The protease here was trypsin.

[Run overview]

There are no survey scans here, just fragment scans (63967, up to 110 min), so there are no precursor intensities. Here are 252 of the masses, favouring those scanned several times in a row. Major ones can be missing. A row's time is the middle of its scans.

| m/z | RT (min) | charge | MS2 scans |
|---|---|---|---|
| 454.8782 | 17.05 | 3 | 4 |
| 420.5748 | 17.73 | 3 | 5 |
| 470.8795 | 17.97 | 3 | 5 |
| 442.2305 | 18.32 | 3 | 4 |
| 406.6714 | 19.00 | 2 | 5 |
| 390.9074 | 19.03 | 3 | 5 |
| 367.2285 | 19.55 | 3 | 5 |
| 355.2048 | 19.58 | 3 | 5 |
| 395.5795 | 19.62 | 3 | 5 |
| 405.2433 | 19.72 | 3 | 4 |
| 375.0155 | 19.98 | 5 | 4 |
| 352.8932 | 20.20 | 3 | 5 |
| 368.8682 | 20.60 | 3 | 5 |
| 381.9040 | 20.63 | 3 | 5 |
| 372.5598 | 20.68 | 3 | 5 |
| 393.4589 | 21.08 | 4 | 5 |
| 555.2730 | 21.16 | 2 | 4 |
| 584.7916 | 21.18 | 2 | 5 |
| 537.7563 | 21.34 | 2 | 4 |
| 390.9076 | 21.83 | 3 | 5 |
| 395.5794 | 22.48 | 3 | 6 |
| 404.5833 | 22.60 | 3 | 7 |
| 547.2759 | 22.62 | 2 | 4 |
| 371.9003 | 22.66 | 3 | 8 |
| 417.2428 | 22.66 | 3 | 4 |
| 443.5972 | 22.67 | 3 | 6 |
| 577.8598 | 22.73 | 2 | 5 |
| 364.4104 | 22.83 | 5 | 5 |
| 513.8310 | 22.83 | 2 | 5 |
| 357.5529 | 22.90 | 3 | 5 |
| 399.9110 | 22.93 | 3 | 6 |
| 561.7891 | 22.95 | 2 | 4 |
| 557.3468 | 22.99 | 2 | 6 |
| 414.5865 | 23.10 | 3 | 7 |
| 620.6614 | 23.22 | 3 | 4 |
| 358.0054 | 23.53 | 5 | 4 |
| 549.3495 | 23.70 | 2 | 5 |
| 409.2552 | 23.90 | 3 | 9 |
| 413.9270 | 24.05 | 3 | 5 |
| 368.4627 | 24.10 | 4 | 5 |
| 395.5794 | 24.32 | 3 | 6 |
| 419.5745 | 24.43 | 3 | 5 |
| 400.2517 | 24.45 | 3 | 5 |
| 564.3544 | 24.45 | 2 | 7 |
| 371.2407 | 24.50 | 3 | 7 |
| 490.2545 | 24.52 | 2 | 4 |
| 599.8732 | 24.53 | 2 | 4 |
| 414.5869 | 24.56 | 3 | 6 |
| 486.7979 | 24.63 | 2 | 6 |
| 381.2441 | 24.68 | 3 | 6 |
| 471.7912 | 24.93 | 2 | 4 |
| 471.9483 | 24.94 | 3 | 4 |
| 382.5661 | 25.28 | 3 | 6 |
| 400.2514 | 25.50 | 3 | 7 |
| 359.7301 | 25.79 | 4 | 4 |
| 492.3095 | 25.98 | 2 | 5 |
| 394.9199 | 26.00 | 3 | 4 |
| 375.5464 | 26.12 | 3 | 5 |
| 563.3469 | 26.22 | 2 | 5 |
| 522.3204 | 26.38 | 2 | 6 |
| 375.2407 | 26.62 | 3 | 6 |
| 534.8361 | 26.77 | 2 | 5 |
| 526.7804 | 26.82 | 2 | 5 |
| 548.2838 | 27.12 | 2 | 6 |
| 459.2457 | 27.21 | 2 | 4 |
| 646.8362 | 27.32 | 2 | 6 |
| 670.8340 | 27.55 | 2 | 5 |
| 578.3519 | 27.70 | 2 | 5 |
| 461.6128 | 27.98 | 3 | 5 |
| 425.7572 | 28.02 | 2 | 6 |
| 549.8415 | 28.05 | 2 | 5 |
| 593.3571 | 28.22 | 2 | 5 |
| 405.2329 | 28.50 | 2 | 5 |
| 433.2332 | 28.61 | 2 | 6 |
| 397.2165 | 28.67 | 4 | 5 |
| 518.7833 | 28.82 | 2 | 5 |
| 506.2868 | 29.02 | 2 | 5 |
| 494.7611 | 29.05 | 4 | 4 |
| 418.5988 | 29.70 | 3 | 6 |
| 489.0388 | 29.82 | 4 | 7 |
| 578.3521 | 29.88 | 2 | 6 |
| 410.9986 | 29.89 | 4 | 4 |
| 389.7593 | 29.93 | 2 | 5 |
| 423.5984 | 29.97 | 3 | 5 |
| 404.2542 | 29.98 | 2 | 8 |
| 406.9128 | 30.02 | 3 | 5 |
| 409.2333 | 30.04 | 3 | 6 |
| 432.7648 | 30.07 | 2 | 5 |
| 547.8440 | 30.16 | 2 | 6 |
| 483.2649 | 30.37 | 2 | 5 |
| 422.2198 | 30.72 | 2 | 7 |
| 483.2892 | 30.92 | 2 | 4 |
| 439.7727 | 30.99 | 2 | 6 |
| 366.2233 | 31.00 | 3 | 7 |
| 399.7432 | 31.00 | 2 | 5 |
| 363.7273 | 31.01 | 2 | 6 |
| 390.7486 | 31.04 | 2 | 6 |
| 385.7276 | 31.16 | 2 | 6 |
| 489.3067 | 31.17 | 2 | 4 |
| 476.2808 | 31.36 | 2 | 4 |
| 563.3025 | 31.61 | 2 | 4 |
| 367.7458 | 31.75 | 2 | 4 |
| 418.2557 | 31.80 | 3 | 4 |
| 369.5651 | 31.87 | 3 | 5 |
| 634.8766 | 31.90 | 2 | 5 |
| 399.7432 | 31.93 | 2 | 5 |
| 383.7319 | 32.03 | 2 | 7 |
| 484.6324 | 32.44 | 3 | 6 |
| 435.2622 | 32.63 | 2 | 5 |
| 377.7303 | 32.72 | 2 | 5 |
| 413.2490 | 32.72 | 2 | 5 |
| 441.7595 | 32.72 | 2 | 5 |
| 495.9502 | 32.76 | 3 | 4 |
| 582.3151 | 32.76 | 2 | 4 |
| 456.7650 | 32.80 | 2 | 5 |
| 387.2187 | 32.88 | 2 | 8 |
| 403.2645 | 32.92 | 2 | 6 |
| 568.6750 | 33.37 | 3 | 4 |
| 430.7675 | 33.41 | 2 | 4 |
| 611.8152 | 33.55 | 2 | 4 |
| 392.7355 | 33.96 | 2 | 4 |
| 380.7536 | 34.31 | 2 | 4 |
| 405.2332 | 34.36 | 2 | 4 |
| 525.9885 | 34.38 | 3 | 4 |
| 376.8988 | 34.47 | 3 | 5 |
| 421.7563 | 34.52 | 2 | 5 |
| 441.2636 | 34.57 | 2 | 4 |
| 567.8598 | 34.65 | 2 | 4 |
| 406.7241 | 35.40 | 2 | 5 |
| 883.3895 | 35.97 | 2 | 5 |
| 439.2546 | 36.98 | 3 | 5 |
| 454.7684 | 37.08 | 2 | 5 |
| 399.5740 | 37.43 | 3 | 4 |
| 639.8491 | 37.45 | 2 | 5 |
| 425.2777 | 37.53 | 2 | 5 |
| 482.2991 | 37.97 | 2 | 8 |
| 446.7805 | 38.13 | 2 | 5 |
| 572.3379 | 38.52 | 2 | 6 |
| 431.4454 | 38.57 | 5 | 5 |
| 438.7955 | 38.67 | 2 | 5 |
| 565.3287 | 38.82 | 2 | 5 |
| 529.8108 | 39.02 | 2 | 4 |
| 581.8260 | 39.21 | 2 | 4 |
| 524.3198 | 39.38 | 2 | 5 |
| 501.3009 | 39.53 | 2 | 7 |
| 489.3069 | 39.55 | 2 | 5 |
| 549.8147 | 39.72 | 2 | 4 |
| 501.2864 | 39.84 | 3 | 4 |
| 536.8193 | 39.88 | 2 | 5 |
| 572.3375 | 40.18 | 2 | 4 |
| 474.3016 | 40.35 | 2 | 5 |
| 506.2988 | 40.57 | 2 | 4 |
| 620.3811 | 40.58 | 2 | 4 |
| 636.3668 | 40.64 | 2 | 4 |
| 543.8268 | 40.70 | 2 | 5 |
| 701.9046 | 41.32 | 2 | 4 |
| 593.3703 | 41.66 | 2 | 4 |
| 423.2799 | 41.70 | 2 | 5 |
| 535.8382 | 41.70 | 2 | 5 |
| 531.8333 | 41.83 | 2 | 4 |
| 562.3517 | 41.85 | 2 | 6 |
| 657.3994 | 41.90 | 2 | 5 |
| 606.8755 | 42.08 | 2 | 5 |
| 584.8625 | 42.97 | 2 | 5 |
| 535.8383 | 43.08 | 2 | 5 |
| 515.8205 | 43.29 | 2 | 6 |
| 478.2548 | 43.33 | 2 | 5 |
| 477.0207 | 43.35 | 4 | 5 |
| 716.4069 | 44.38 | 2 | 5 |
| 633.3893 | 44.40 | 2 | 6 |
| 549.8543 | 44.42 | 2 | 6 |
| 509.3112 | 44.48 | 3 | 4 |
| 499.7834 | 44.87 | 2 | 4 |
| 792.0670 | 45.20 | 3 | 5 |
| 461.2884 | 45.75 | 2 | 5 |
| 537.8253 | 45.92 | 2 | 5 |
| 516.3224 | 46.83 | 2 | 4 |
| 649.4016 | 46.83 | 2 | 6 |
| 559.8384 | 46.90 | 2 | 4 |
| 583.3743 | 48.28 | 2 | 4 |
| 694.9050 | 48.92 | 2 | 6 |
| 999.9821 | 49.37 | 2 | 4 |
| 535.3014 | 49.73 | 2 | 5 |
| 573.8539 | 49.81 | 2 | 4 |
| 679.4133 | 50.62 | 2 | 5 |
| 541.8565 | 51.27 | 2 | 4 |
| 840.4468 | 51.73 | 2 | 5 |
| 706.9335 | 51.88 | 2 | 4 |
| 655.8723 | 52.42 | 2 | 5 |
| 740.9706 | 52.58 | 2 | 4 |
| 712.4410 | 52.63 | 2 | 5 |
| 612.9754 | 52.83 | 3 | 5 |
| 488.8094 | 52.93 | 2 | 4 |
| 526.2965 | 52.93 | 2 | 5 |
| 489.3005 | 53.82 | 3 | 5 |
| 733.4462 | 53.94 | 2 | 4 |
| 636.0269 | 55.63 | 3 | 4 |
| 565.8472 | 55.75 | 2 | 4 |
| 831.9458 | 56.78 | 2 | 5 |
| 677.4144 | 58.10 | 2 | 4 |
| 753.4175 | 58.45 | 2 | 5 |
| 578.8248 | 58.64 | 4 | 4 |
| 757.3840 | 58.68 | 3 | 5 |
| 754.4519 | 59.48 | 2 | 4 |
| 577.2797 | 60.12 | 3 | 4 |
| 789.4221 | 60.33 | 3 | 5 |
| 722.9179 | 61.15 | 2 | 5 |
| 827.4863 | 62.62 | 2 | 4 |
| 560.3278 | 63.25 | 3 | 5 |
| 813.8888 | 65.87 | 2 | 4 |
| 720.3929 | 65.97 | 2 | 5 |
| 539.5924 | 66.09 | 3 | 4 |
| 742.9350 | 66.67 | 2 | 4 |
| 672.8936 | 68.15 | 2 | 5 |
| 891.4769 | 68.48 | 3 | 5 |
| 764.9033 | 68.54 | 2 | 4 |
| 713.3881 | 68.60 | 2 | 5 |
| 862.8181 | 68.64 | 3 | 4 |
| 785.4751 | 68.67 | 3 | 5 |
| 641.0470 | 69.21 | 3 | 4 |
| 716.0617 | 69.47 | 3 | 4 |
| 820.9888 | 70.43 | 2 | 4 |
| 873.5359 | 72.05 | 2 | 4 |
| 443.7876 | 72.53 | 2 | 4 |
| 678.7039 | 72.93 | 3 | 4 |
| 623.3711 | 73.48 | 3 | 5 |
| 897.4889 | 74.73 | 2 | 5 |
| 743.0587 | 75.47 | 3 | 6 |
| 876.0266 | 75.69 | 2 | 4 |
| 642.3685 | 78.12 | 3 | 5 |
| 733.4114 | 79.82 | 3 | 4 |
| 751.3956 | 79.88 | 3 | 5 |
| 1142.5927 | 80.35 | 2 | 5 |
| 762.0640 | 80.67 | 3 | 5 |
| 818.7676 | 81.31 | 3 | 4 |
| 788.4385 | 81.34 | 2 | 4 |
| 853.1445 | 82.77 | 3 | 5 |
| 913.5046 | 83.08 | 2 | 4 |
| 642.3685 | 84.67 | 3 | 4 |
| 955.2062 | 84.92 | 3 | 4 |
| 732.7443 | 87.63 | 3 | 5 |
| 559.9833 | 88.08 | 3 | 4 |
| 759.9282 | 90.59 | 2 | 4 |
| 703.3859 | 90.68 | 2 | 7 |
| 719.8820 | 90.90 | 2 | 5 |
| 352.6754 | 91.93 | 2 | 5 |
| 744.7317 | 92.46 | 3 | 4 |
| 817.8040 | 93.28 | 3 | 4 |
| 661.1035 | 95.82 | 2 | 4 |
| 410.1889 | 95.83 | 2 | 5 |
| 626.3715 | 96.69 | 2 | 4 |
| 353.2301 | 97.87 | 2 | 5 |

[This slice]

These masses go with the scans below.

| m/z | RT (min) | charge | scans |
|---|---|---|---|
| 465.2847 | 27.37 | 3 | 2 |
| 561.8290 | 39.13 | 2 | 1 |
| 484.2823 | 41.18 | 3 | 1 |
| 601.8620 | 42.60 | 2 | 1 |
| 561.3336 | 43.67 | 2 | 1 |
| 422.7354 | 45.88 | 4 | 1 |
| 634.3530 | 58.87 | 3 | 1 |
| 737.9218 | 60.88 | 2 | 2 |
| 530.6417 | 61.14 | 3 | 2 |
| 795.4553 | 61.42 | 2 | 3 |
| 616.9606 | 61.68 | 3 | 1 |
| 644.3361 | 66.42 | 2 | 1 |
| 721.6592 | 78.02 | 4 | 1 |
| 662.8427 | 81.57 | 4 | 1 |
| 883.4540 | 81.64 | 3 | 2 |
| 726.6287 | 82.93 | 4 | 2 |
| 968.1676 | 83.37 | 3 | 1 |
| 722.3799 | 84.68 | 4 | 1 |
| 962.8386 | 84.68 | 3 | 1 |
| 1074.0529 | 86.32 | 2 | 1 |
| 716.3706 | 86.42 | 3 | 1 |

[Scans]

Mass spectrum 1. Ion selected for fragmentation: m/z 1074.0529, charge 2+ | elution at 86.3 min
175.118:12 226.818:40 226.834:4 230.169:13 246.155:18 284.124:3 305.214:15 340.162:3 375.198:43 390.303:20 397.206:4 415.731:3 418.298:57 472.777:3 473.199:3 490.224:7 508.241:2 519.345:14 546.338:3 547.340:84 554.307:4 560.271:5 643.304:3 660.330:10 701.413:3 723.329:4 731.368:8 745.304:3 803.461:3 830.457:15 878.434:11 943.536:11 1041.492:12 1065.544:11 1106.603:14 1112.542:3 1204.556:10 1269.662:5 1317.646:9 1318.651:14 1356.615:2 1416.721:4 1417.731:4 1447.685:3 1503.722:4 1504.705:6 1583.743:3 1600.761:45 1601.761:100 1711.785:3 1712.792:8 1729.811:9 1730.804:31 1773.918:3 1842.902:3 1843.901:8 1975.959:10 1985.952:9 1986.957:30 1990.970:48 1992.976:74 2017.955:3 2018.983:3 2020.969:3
Marked peaks: 175.12: y1 +R, 246.16: y2 +A, 375.20: y3 +E, 490.22: y4 +D, 660.33: y6 +GI, 731.37: y7 +A, 878.43: y8 +F, 1041.49: y9 +Y, 1204.56: y10 +Y, 1317.65: y11 +L, 1600.76: y14 +PGE, 1729.81: y15 +E, 418.30: b1 +(tmtpro)-L, 547.34: b2 +E, 701.41: b4 +PG, 830.46: b5 +E, 943.54: b6 +L, 1106.60: b7 +Y, 1269.66: b8 +Y, 1416.72: b9 +F, 473.20: y4-NH3, 643.30: y6-NH3, 1583.74: y14-NH3, 1711.79: y15-H2O, 390.30: a1, 519.35: a2, 1065.54: p-NH3++, 284.12: int. EPG, 397.21: int. PGEL, 560.27: int. PGELY, 723.33: int. PGELYY, 305.21: intact tag, 1318.65: y11 13C, 1417.73: b9 13C
Best match: (tmtpro)-LEPGELYYFAGIDEAR
How sure: 99%

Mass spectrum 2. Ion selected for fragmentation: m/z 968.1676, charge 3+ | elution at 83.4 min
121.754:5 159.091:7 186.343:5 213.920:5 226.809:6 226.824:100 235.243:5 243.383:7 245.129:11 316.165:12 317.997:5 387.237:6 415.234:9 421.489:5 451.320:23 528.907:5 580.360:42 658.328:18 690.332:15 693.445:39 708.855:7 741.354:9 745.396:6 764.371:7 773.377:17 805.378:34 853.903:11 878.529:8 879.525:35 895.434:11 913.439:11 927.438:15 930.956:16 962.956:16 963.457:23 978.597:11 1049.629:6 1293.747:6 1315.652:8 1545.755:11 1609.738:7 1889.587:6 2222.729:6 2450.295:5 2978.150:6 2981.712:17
Marked peaks: 451.32: y1 +K(tmtpro), 580.36: y2 +E, 693.45: y3 +L, 879.53: y4 +W, 978.60: y5 +V, 1049.63: y6 +A, 1293.75: y8 +PF, 690.33: b9++, 1609.74: b11 +TE, 805.38: b11++, 853.90: b12++ +P, 927.44: b13++ +F, 962.96: b14++ +A, 1315.65: b9-CH4SO, 1545.76: b11-CH4SO, 245.13: int. PF, 316.17: int. PFA, 415.23: int. PFAV, 159.09: W immonium, 963.46: b14++ 13C
Best match: (tmtpro)-RQQEM(ox)EAADTEPFAVWLEK(tmtpro)
How sure: 99%

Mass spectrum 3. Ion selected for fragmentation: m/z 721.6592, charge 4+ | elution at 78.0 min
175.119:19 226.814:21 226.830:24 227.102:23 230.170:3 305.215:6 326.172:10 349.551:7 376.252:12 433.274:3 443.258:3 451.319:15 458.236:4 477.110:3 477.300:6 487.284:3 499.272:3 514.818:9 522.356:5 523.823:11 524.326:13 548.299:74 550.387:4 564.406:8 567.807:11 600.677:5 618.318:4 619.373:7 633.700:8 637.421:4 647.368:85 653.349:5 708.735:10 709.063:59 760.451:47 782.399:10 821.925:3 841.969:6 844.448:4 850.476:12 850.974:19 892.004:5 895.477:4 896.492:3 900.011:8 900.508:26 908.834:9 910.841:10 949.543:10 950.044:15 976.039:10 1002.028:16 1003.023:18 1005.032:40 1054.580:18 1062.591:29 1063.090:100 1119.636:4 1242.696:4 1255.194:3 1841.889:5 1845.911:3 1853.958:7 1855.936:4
Marked peaks: 175.12: y1 +R, 458.24: y4 +PAD, 523.82: y6++ +K(tmtpro)R, 349.55: y6+++, 850.48: y12++, 900.01: y13++ +V, 949.54: y14++ +V, 1062.59: y16++ +PE, 708.74: y16+++, 376.25: b1 +(tmtpro)-A, 433.27: b2 +G, 548.30: b3 +D, 647.37: b4 +V, 760.45: b5 +I, 514.82: y6-H2O++, 841.97: y12-NH3++, 619.37: a4, 326.17: int. PEV, 653.35: int. PEVVEV, 305.22: intact tag, 524.33: y6++ 13C, 850.97: y12++ 13C, 950.04: y14++ 13C
Best match: (tmtpro)-AGDVIPEVVEVVNPDK(tmtpro)RPADR
How sure: 99%

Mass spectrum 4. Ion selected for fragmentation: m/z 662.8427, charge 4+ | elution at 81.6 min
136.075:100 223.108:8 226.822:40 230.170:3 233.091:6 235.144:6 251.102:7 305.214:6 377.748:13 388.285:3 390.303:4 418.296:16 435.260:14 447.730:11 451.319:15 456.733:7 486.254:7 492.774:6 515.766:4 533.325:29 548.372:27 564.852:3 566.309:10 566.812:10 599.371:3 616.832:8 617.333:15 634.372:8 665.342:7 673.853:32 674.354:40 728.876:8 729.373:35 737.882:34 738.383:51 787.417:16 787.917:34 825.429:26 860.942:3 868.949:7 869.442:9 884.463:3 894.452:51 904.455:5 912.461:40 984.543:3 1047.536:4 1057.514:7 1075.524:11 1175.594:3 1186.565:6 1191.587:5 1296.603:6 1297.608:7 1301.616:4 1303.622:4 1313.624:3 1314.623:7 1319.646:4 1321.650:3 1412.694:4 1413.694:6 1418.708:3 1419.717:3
Marked peaks: 377.75: y3++ +FK(tmtpro)R, 435.26: y4++ +D, 984.54: y5 +D, 492.77: y5++, 566.31: y6++ +F, 616.83: y7++ +T, 673.85: y8++ +N, 737.88: y9++ +Q, 787.42: y10++ +V, 868.95: y11++ +Y, 418.30: b1 +(tmtpro)-I, 533.33: b2 +D, 825.43: b4 +EY, 912.46: b5 +S, 1075.52: b6 +Y, 665.34: y8-NH3++, 728.88: y9-H2O++, 729.37: y9-NH3++, 894.45: b5-H2O, 1057.51: b6-H2O, 390.30: a1, 634.37: a3, 884.46: a5, 1047.54: a6, 223.11: int. YS-CO, 233.09: int. YS-H2O, 251.10: int. YS, 136.08: Y immonium, 305.21: intact tag, 566.81: y6++ 13C, 674.35: y8++ 13C, 738.38: y9++ 13C
Best match: (tmtpro)-IDEYSYVQNTFDDFK(tmtpro)R
How sure: 99%

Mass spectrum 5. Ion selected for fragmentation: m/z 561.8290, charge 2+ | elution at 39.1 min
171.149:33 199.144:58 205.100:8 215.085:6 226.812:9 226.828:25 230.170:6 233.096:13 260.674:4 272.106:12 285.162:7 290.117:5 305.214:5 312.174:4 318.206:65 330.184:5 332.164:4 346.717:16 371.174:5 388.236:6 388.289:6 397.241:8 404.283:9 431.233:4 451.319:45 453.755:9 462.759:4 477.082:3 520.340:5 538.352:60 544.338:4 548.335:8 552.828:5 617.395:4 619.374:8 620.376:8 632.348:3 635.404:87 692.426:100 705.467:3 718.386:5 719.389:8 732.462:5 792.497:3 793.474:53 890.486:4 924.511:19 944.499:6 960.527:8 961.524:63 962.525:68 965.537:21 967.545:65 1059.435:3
Marked peaks: 451.32: y1 +K(tmtpro), 538.35: y2 +S, 635.40: y3 +P, 692.43: y4 +G, 346.72: y4++, 793.47: y5 +T, 397.24: y5++, 924.51: y6 +M, 462.76: y6++, 199.14: b2 +VV, 330.18: b3 +M, 431.23: b4 +T, 520.34: y2-H2O, 617.40: y3-H2O, 388.24: y5-H2O++, 453.76: y6-H2O++, 312.17: b3-H2O, 171.15: a2, 552.83: p-H2O++, 205.10: int. MT-CO, 215.09: int. MT-H2O, 233.10: int. MT, 272.11: int. MTG-H2O, 290.12: int. MTG, 332.16: int. VMT, 305.21: intact tag
Best match: VVMTGPSK(tmtpro)
How sure: 99%

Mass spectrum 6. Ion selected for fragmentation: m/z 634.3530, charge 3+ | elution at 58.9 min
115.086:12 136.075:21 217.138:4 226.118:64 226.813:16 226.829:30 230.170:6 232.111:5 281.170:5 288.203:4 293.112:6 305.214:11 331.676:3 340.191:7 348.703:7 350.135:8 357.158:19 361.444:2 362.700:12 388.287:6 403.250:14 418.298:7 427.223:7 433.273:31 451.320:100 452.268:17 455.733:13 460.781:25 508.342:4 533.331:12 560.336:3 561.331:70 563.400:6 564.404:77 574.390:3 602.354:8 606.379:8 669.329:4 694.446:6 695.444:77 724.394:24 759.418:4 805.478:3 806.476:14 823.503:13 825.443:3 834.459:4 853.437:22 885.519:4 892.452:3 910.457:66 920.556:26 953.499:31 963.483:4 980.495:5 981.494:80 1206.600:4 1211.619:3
Marked peaks: 451.32: y1 +K(tmtpro), 564.40: y2 +L, 695.44: y3 +M, 823.50: y4 +Q, 920.56: y5 +P, 460.78: y5++, 433.27: b1 +(tmtpro)-Q, 561.33: b2 +Q, 724.39: b3 +Y, 853.44: b4 +E, 910.46: b5 +G, 981.49: b6 +A, 1206.60: b8 +PQ, 806.48: y4-NH3, 452.27: y5-NH3++, 892.45: b5-H2O, 963.48: b6-H2O, 825.44: a4, 953.50: a6, 226.12: int. PQ, 293.11: int. YE, 350.14: int. YEG, 357.16: int. PQM, 136.08: Y immonium, 305.21: intact tag
Best match: (tmtpro)-QQYEGAPQMLK(tmtpro)
How sure: 99%

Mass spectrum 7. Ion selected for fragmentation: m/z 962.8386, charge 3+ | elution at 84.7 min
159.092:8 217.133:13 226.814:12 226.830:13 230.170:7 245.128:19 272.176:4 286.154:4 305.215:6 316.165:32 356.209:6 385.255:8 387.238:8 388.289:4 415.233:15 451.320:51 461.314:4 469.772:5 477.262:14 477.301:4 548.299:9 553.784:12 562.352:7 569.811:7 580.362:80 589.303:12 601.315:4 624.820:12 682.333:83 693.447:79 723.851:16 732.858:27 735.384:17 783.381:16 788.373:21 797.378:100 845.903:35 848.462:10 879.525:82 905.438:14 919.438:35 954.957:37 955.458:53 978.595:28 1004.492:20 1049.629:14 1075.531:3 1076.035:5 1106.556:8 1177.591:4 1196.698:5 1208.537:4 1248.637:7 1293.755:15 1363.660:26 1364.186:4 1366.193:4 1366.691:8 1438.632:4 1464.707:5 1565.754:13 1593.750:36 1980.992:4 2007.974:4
Compared with scan 2, the neutral mass is about 15.99 Da lighter. Shared peaks include scan 2's y1, y2, y3, y4, y5, y6 and y8. Shifted by that mass, divided by the ion's charge: scan 2's b9++ to 682.33, b11 to 1593.75, b11++ to 797.38, b12++ to 845.90, b13++ to 919.44.
Marked peaks: 451.32: y1 +K(tmtpro), 580.36: y2 +E, 693.45: y3 +L, 879.53: y4 +W, 978.60: y5 +V, 1049.63: y6 +A, 1196.70: y7 +F, 1293.76: y8 +P, 461.31: b1 +(tmtpro)-R, 1106.56: b6, 553.78: b6++, 1177.59: b7 +A, 589.30: b7++, 1248.64: b8 +A, 624.82: b8++, 1363.66: b9 +D, 682.33: b9++, 1464.71: b10 +T, 732.86: b10++, 1593.75: b11 +E, 797.38: b11++, 845.90: b12++ +P, 919.44: b13++ +F, 954.96: b14++ +A, 2007.97: b15 +V, 1004.49: b15++, 562.35: y2-H2O, 723.85: b10-H2O++, 788.37: b11-H2O++, 1565.75: a11, 217.13: int. PF-CO, 245.13: int. PF, 286.15: int. VW, 316.17: int. PFA, 415.23: int. PFAV, 601.32: int. PFAVW, 159.09: W immonium, 305.22: intact tag, 955.46: b14++ 13C
Best match: (tmtpro)-RQQEMEAADTEPFAVWLEK(tmtpro)
How sure: 99%

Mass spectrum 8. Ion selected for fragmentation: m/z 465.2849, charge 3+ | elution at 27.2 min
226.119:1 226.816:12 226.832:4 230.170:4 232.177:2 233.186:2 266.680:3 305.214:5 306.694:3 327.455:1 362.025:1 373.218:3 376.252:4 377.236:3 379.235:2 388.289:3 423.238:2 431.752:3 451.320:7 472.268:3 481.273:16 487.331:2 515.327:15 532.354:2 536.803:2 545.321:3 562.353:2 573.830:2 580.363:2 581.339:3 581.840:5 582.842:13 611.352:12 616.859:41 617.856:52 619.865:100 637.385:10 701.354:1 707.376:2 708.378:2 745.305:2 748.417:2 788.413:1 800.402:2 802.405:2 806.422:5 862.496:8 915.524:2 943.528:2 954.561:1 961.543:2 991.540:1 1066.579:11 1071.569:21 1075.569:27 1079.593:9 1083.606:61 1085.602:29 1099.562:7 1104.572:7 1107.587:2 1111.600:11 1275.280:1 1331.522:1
Marked peaks: 451.32: y1 +K(tmtpro), 580.36: y2 +E, 637.39: y3 +G, 862.50: y5 +PQ, 431.75: y5++, 376.25: b1 +(tmtpro)-A, 532.35: b2 +R, 266.68: b2++, 379.24: b4++ +PQ, 943.53: b6 +GE, 472.27: b6++, 562.35: y2-H2O, 748.42: y4-NH3, 423.24: y5-NH3++, 515.33: b2-NH3, 306.69: b3-NH3++, 305.21: intact tag
Best match: (tmtpro)-ARPQGEK(tmtpro)
How sure: 90%

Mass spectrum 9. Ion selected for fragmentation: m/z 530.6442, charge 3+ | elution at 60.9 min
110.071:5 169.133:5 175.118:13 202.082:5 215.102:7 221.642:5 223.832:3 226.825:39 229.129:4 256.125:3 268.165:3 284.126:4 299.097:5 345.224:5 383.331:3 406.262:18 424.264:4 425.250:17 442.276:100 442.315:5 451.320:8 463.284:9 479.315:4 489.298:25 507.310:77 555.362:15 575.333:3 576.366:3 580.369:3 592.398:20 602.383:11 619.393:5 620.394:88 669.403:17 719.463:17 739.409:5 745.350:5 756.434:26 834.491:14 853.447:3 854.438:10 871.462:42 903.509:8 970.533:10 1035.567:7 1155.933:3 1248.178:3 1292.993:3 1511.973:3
Marked peaks: 175.12: y1 +R, 345.22: y3 +VA, 442.28: y4 +P, 221.64: y4++, 555.36: y5 +L, 669.40: y6 +N, 756.43: y7 +S, 871.46: y8 +D, 970.53: y9 +V, 406.26: b1 +(tmtpro)-T, 507.31: b2 +T, 620.39: b3 +I, 719.46: b4 +V, 834.49: b5 +D, 1035.57: b7 +SN, 229.13: y2-NH3, 424.26: y4-H2O, 425.25: y4-NH3, 739.41: y7-NH3, 853.45: y8-H2O, 854.44: y8-NH3, 489.30: b2-H2O, 602.38: b3-H2O, 903.51: b6-H2O, 479.32: a2, 592.40: a3, 202.08: int. SN, 215.10: int. VD, 268.17: int. PVA
Best match: (tmtpro)-TTIVDSNLPVAR
How sure: 99%

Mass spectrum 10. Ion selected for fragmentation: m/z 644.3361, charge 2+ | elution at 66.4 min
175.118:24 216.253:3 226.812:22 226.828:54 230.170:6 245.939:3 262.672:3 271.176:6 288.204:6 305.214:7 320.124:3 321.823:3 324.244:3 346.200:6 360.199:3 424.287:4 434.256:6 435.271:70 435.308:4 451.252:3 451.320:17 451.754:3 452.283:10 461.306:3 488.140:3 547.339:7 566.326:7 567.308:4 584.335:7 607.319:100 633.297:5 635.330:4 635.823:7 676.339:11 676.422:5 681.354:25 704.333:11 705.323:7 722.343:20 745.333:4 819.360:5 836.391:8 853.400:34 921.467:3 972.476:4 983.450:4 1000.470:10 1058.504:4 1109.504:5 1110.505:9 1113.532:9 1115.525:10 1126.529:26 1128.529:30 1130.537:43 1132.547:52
Marked peaks: 175.12: y1 +R, 288.20: y2 +L, 435.27: y3 +F, 607.32: y5 +GD, 722.34: y6 +D, 836.39: y7 +N, 452.28: b1 +(tmtpro)-F, 566.33: b2 +N, 681.35: b3 +D, 853.40: b5 +GD, 1000.47: b6 +F, 271.18: y2-NH3, 704.33: y6-H2O, 705.32: y6-NH3, 819.36: y7-NH3, 983.45: b6-NH3, 424.29: a1, 972.48: a6, 635.33: p-H2O++, 635.82: p-NH3++, 320.12: int. GDF, 305.21: intact tag
Best match: (tmtpro)-FNDGDFLR
How sure: 99%

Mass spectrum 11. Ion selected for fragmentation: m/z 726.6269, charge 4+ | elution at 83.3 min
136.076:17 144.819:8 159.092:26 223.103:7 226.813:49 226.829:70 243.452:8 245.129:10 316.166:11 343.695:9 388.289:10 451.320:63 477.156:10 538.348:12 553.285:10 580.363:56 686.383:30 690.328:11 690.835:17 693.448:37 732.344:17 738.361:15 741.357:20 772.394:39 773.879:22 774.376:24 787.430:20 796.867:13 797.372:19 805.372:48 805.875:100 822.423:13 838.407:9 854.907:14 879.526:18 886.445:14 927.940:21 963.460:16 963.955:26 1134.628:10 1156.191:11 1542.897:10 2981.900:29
Marked peaks: 451.32: y1 +K(tmtpro), 580.36: y2 +E, 693.45: y3 +L, 879.53: y4 +W, 690.84: b9++, 741.36: b10++ +T, 805.88: b11++ +E, 927.94: b13++ +PF, 963.46: b14++ +A, 732.34: b10-H2O++, 796.87: b11-H2O++, 797.37: b11-NH3++, 245.13: int. PF, 316.17: int. PFA, 159.09: W immonium, 963.96: b14++ 13C
Best match: (tmtpro)-RQ(deam)QEM(ox)EAADTEPFAVWLEK(tmtpro)
How sure: 45%
Close rivals: (tmtpro)-RQQ(deam)EM(ox)EAADTEPFAVWLEK(tmtpro) (confidence 45%)

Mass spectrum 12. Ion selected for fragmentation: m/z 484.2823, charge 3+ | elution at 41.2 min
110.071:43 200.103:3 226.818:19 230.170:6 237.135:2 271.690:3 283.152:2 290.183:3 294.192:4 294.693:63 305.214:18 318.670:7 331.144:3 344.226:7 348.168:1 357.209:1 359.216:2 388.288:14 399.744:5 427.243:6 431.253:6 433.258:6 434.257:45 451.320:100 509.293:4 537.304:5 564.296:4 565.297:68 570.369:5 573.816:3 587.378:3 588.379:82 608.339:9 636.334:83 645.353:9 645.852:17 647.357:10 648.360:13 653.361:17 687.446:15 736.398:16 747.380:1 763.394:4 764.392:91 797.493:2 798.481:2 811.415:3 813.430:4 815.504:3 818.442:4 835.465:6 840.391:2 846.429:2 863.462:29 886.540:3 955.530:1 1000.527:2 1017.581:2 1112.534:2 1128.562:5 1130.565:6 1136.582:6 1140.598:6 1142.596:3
Marked peaks: 451.32: y1 +K(tmtpro), 588.38: y2 +H, 294.69: y2++, 687.45: y3 +V, 344.23: y3++, 815.50: y4 +Q, 886.54: y5 +A, 1017.58: y6 +M, 509.29: y6++, 434.26: b1 +(tmtpro)-E, 565.30: b2 +M, 636.33: b3 +A, 764.39: b4 +Q, 863.46: b5 +V, 1000.53: b6 +H, 570.37: y2-H2O, 797.49: y4-H2O, 798.48: y4-NH3, 399.74: y4-NH3++, 846.43: b5-NH3, 537.30: a2, 608.34: a3, 736.40: a4, 835.47: a5, 200.10: int. AQ, 237.14: int. VH, 331.14: int. MAQ, 110.07: H immonium, 305.21: intact tag
Best match: (tmtpro)-EMAQVHK(tmtpro)
How sure: 99%

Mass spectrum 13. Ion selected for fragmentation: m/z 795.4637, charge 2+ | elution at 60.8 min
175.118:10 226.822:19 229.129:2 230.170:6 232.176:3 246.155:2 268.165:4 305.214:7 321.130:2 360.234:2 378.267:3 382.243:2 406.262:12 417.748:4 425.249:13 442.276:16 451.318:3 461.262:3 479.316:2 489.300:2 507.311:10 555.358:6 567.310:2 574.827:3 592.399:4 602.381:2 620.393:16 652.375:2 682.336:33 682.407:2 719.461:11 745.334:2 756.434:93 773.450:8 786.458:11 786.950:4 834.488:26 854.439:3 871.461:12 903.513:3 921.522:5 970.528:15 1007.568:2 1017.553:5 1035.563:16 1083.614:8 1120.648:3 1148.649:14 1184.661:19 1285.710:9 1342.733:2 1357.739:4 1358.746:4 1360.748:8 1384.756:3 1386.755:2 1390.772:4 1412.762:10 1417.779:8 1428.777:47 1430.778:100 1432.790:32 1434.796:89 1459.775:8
The same neutral mass as scan 9, at another charge and at about the same time. The peaks in common include that scan's b5, b7, y1, y4, y5, y7, y8 and y9.
Marked peaks: 175.12: y1 +R, 246.16: y2 +A, 442.28: y4 +PV, 555.36: y5 +L, 756.43: y7 +SN, 871.46: y8 +D, 970.53: y9 +V, 1083.61: y10 +I, 1184.66: y11 +T, 406.26: b1 +(tmtpro)-T, 507.31: b2 +T, 620.39: b3 +I, 719.46: b4 +V, 834.49: b5 +D, 921.52: b6 +S, 1035.56: b7 +N, 1148.65: b8 +L, 229.13: y2-NH3, 425.25: y4-NH3, 652.38: y6-NH3, 854.44: y8-NH3, 489.30: b2-H2O, 602.38: b3-H2O, 903.51: b6-H2O, 1017.55: b7-H2O, 378.27: a1, 479.32: a2, 592.40: a3, 1007.57: a7, 1120.65: a8, 786.46: p-H2O++, 786.95: p-NH3++, 268.17: int. PVA, 305.21: intact tag
Best match: (tmtpro)-TTIVDSNLPVAR
How sure: 99%

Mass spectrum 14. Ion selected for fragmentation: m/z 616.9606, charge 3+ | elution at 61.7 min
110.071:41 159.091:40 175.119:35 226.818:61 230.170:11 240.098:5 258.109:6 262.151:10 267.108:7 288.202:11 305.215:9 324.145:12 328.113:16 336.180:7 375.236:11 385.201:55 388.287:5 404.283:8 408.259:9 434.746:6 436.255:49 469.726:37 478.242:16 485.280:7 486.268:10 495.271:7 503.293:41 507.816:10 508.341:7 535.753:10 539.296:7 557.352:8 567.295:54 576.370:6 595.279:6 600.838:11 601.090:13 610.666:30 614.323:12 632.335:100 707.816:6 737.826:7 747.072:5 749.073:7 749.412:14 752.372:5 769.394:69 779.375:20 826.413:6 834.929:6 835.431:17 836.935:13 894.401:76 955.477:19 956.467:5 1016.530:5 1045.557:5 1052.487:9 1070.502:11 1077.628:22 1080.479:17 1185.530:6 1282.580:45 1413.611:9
Marked peaks: 175.12: y1 +R, 262.15: y2 +S, 375.24: y3 +L, 503.29: y4 +Q, 632.34: y5 +E, 769.39: y6 +H, 385.20: y6++, 955.48: y7 +W, 478.24: y7++, 1070.50: y8 +D, 535.75: y8++, 1185.53: y9 +D, 1282.58: y10 +P, 1413.61: y11 +M, 436.26: b1 +(tmtpro)-M, 567.30: b2 +M, 779.38: b4 +PD, 894.40: b5 +D, 1080.48: b6 +W, 737.83: b9++ +HEQ, 485.28: y4-H2O, 486.27: y4-NH3, 614.32: y5-H2O, 752.37: y6-NH3, 469.73: y7-NH3++, 1052.49: y8-H2O, 408.26: a1, 539.30: a2, 240.10: int. EQ-H2O, 258.11: int. EQ, 267.11: int. HE, 324.15: int. WH, 328.11: int. PDD, 110.07: H immonium, 159.09: W immonium, 305.22: intact tag
Best match: (tmtpro)-MMPDDWHEQLSR
How sure: 99%

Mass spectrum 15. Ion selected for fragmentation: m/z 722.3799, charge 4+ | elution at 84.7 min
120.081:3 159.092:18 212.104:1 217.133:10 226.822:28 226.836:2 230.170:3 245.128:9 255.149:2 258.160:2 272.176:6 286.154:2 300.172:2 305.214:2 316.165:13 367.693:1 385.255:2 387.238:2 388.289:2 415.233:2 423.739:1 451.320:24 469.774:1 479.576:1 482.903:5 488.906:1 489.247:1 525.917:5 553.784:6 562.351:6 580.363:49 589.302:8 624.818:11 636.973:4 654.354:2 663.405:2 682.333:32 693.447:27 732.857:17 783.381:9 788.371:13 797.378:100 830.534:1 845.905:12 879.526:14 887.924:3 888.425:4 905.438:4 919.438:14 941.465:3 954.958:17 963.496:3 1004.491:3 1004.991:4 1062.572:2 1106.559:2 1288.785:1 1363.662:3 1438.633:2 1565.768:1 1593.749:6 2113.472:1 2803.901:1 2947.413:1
Same neutral mass as scan 7, in a different charge state and at about the same time. Recurring here: scan 7's b12++, b13++, b14++, b15++, y1, y2, y3 and y4.
Marked peaks: 451.32: y1 +K(tmtpro), 580.36: y2 +E, 693.45: y3 +L, 879.53: y4 +W, 423.74: b4++, 1106.56: b6 +ME, 553.78: b6++, 589.30: b7++ +A, 624.82: b8++ +A, 1363.66: b9 +D, 682.33: b9++, 732.86: b10++ +T, 1593.75: b11 +E, 797.38: b11++, 845.91: b12++ +P, 919.44: b13++ +F, 954.96: b14++ +A, 1004.49: b15++ +V, 562.35: y2-H2O, 788.37: b11-H2O++, 217.13: int. PF-CO, 245.13: int. PF, 258.16: int. VW-CO, 272.18: int. WL-CO, 286.15: int. VW, 300.17: int. WL, 316.17: int. PFA, 415.23: int. PFAV, 120.08: F immonium, 159.09: W immonium, 305.21: intact tag, 1004.99: b15++ 13C
Best match: (tmtpro)-RQQEMEAADTEPFAVWLEK(tmtpro)
How sure: 99%

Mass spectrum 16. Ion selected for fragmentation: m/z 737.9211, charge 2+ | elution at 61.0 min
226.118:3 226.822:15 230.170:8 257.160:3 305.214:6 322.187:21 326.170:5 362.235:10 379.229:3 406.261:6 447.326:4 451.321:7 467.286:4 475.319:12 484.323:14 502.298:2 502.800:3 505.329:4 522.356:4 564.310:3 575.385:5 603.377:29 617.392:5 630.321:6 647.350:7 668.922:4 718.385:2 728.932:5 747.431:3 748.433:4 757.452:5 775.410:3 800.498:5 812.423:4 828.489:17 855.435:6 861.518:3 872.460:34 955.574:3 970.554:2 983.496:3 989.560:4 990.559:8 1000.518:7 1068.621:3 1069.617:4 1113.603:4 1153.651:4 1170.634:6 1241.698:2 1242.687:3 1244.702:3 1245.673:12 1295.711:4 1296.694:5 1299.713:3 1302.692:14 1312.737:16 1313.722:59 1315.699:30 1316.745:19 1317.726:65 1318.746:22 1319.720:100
Marked peaks: 322.19: y2 +FR, 647.35: y5 +PVE, 718.39: y6 +A, 775.41: y7 +G, 872.46: y8 +P, 1000.52: y9 +Q, 1113.60: y10 +L, 362.24: b1 +(tmtpro)-G, 475.32: b2 +L, 603.38: b3 +Q, 757.45: b5 +PG, 828.49: b6 +A, 1153.65: b9 +PVE, 630.32: y5-NH3, 855.44: y8-NH3, 983.50: y9-NH3, 447.33: a2, 575.39: a3, 800.50: a6, 226.12: int. PGA, 326.17: int. PVE, 305.21: intact tag
Best match: (tmtpro)-GLQPGAPVEFR
How sure: 99%

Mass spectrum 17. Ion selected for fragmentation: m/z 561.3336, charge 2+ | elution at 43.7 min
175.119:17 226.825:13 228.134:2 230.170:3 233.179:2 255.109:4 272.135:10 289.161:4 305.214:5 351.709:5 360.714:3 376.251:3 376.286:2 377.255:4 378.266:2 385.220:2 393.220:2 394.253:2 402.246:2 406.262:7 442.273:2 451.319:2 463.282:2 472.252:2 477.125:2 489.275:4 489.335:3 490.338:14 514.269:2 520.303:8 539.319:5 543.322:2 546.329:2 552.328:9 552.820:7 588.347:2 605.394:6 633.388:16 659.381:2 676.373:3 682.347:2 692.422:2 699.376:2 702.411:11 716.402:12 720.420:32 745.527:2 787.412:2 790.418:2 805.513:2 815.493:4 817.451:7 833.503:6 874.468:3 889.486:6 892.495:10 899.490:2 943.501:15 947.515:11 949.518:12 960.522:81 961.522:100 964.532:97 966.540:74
Marked peaks: 175.12: y1 +R, 289.16: y2 +N, 402.25: y3 +I, 489.28: y4 +S, 659.38: y6 +GL, 716.40: y7 +G, 406.26: b1 +(tmtpro)-T, 463.28: b2 +G, 520.30: b3 +G, 633.39: b4 +L, 720.42: b5 +S, 833.50: b6 +I, 272.14: y2-NH3, 385.22: y3-NH3, 472.25: y4-NH3, 699.38: y7-NH3, 702.41: b5-H2O, 815.49: b6-H2O, 378.27: a1, 605.39: a4, 692.42: a5, 805.51: a6, 552.33: p-H2O++, 552.82: p-NH3++, 228.13: int. GGL, 305.21: intact tag
Best match: (tmtpro)-TGGLSINR
How sure: 95%

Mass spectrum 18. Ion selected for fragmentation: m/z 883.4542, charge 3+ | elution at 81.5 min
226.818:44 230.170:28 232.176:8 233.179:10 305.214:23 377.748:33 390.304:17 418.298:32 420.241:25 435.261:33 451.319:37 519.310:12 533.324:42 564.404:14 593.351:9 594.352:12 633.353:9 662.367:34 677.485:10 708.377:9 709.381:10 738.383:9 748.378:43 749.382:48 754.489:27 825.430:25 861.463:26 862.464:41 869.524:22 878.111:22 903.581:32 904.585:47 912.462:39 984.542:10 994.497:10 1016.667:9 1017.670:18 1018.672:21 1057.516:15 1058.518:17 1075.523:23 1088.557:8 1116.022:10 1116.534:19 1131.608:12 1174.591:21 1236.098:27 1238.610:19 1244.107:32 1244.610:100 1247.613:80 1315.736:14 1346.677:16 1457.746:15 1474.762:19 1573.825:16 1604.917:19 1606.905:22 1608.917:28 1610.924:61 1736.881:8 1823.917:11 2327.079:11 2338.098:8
The same neutral mass as scan 4, at another charge and at about the same time. The peaks in common include scan 4's b1, b2, b4, b5, b6, y3++, y4++ and y5.
Marked peaks: 754.49: y3 +FK(tmtpro)R, 377.75: y3++, 435.26: y4++ +D, 984.54: y5 +D, 1131.61: y6 +F, 1474.76: y9 +QNT, 1573.83: y10 +V, 1736.88: y11 +Y, 1823.92: y12 +S, 1058.52: y14++ +EY, 1116.02: y15++ +D, 418.30: b1 +(tmtpro)-I, 533.32: b2 +D, 662.37: b3 +E, 825.43: b4 +Y, 912.46: b5 +S, 1075.52: b6 +Y, 1174.59: b7 +V, 1057.52: b6-H2O, 390.30: a1, 305.21: intact tag, 1116.53: y15++ 13C
Best match: (tmtpro)-IDEYSYVQNTFDDFK(tmtpro)R
How sure: 99%
Another precursor seems to contribute: (tmtpro)-DVNDLPELLK(tmtpro) [z=2] - 451.32: y1, 519.31: b2, 564.40: y2, 633.35: b3, 677.49: y3, 748.38: b4, 861.46: b5, 903.58: y5, 1016.67: y6

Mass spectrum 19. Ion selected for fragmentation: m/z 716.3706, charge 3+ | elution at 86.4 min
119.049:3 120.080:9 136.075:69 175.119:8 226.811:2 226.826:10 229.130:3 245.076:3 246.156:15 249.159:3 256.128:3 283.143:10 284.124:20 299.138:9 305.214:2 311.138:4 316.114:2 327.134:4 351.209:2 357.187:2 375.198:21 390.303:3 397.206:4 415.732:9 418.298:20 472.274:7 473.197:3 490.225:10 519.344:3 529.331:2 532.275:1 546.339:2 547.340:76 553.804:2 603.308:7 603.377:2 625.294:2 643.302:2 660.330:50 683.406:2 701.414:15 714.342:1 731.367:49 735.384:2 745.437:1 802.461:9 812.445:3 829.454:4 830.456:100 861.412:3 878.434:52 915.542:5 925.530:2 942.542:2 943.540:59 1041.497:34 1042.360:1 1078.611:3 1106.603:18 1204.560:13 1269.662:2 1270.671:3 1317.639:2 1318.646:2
The same neutral mass as scan 1, in a different charge state and at about the same time. The peaks in common include that scan's y3, y4, y6, y7, y8, y9, y10 and y11.
Marked peaks: 175.12: y1 +R, 246.16: y2 +A, 375.20: y3 +E, 490.23: y4 +D, 603.31: y5 +I, 660.33: y6 +G, 731.37: y7 +A, 878.43: y8 +F, 1041.50: y9 +Y, 1204.56: y10 +Y, 1317.64: y11 +L, 418.30: b1 +(tmtpro)-L, 547.34: b2 +E, 701.41: b4 +PG, 830.46: b5 +E, 943.54: b6 +L, 1106.60: b7 +Y, 1269.66: b8 +Y, 229.13: y2-NH3, 357.19: y3-H2O, 473.20: y4-NH3, 643.30: y6-NH3, 714.34: y7-NH3, 861.41: y8-NH3, 529.33: b2-H2O, 683.41: b4-H2O, 812.45: b5-H2O, 925.53: b6-H2O, 390.30: a1, 519.34: a2, 802.46: a5, 915.54: a6, 1078.61: a7, 245.08: int. DE, 283.14: int. YF-CO, 284.12: int. EPG, 299.14: int. YY-CO, 311.14: int. YF, 316.11: int. DEA, 327.13: int. YY, 397.21: int. PGEL, 120.08: F immonium, 136.08: Y immonium, 305.21: intact tag, 1270.67: b8 13C, 1318.65: y11 13C
Best match: (tmtpro)-LEPGELYYFAGIDEAR
How sure: 99%

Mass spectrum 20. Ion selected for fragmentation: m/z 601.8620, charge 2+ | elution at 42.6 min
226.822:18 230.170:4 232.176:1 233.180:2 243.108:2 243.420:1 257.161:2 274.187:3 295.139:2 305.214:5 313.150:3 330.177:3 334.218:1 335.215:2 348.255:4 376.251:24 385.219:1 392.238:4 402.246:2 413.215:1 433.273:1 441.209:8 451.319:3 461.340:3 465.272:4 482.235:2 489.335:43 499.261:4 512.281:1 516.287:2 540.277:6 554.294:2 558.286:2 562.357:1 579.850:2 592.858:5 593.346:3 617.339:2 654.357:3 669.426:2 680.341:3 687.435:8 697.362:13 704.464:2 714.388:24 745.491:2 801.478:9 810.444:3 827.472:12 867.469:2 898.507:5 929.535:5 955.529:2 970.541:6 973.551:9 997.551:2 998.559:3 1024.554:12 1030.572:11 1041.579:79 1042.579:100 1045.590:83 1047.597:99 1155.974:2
Marked peaks: 274.19: y2 +VR, 402.25: y3 +Q, 516.29: y4 +N, 617.34: y5 +T, 714.39: y6 +P, 827.47: y7 +L, 376.25: b1 +(tmtpro)-A, 489.34: b2 +L, 687.44: b4 +PT, 801.48: b5 +N, 929.54: b6 +Q, 257.16: y2-NH3, 385.22: y3-NH3, 499.26: y4-NH3, 697.36: y6-NH3, 810.44: y7-NH3, 669.43: b4-H2O, 348.26: a1, 461.34: a2, 592.86: p-H2O++, 593.35: p-NH3++, 295.14: int. PTN-H2O, 313.15: int. PTN, 441.21: int. PTNQ, 540.28: int. PTNQV, 305.21: intact tag
Best match: (tmtpro)-ALPTNQVR
How sure: 99%

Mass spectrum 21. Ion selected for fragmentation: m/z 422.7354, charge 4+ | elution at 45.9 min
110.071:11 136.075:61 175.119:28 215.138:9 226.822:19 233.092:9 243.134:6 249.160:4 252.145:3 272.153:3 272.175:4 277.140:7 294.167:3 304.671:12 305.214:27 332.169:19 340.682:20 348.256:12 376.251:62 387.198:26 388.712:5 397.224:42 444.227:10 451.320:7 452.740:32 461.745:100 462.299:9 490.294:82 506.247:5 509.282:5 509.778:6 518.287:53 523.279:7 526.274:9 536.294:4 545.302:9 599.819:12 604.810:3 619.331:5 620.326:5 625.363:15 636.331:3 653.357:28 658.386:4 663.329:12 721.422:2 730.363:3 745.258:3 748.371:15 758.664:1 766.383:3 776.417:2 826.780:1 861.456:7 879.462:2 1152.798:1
Marked peaks: 175.12: y1 +R, 387.20: y3 +PD, 272.15: y4++ +R, 340.68: y5++ +H, 397.22: y6++ +I, 461.75: y7++ +E, 518.29: y8++ +L, 599.82: y9++ +Y, 376.25: b1 +(tmtpro)-A, 490.29: b2 +N, 653.36: b3 +Y, 526.27: y4-NH3, 663.33: y5-NH3, 332.17: y5-NH3++, 776.42: y6-NH3, 388.71: y6-NH3++, 452.74: y7-H2O++, 509.28: y8-H2O++, 509.78: y8-NH3++, 636.33: b3-NH3, 348.26: a1, 462.30: a2, 625.36: a3, 215.14: int. LE-CO, 243.13: int. LE, 294.17: int. HR, 506.25: int. HRPD, 536.29: int. EIHR, 110.07: H immonium, 136.08: Y immonium, 305.21: intact tag
Best match: (tmtpro)-ANYLEIHRPDR
How sure: 99%

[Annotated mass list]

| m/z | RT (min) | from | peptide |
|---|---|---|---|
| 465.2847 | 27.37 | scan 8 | (tmtpro)-ARPQGEK(tmtpro) |
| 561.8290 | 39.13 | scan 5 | VVMTGPSK(tmtpro) |
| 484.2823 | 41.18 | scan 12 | (tmtpro)-EMAQVHK(tmtpro) |
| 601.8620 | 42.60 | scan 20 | (tmtpro)-ALPTNQVR |
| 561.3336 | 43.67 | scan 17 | (tmtpro)-TGGLSINR |
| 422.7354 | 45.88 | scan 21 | (tmtpro)-ANYLEIHRPDR |
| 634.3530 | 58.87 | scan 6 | (tmtpro)-QQYEGAPQMLK(tmtpro) |
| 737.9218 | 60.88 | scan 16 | (tmtpro)-GLQPGAPVEFR |
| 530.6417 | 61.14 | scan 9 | (tmtpro)-TTIVDSNLPVAR |
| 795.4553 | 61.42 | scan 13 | (tmtpro)-TTIVDSNLPVAR |
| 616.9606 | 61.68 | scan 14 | (tmtpro)-MMPDDWHEQLSR |
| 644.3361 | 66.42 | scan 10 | (tmtpro)-FNDGDFLR |
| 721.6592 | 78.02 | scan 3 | (tmtpro)-AGDVIPEVVEVVNPDK(tmtpro)RPADR |
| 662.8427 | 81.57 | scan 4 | (tmtpro)-IDEYSYVQNTFDDFK(tmtpro)R |
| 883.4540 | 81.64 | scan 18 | (tmtpro)-IDEYSYVQNTFDDFK(tmtpro)R |
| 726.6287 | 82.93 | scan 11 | (tmtpro)-RQ(deam)QEM(ox)EAADTEPFAVWLEK(tmtpro) (site uncertain) |
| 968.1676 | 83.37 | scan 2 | (tmtpro)-RQQEM(ox)EAADTEPFAVWLEK(tmtpro) |
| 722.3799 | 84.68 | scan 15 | (tmtpro)-RQQEMEAADTEPFAVWLEK(tmtpro) |
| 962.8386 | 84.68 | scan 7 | (tmtpro)-RQQEMEAADTEPFAVWLEK(tmtpro) |
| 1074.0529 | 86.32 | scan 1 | (tmtpro)-LEPGELYYFAGIDEAR |
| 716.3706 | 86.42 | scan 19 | (tmtpro)-LEPGELYYFAGIDEAR |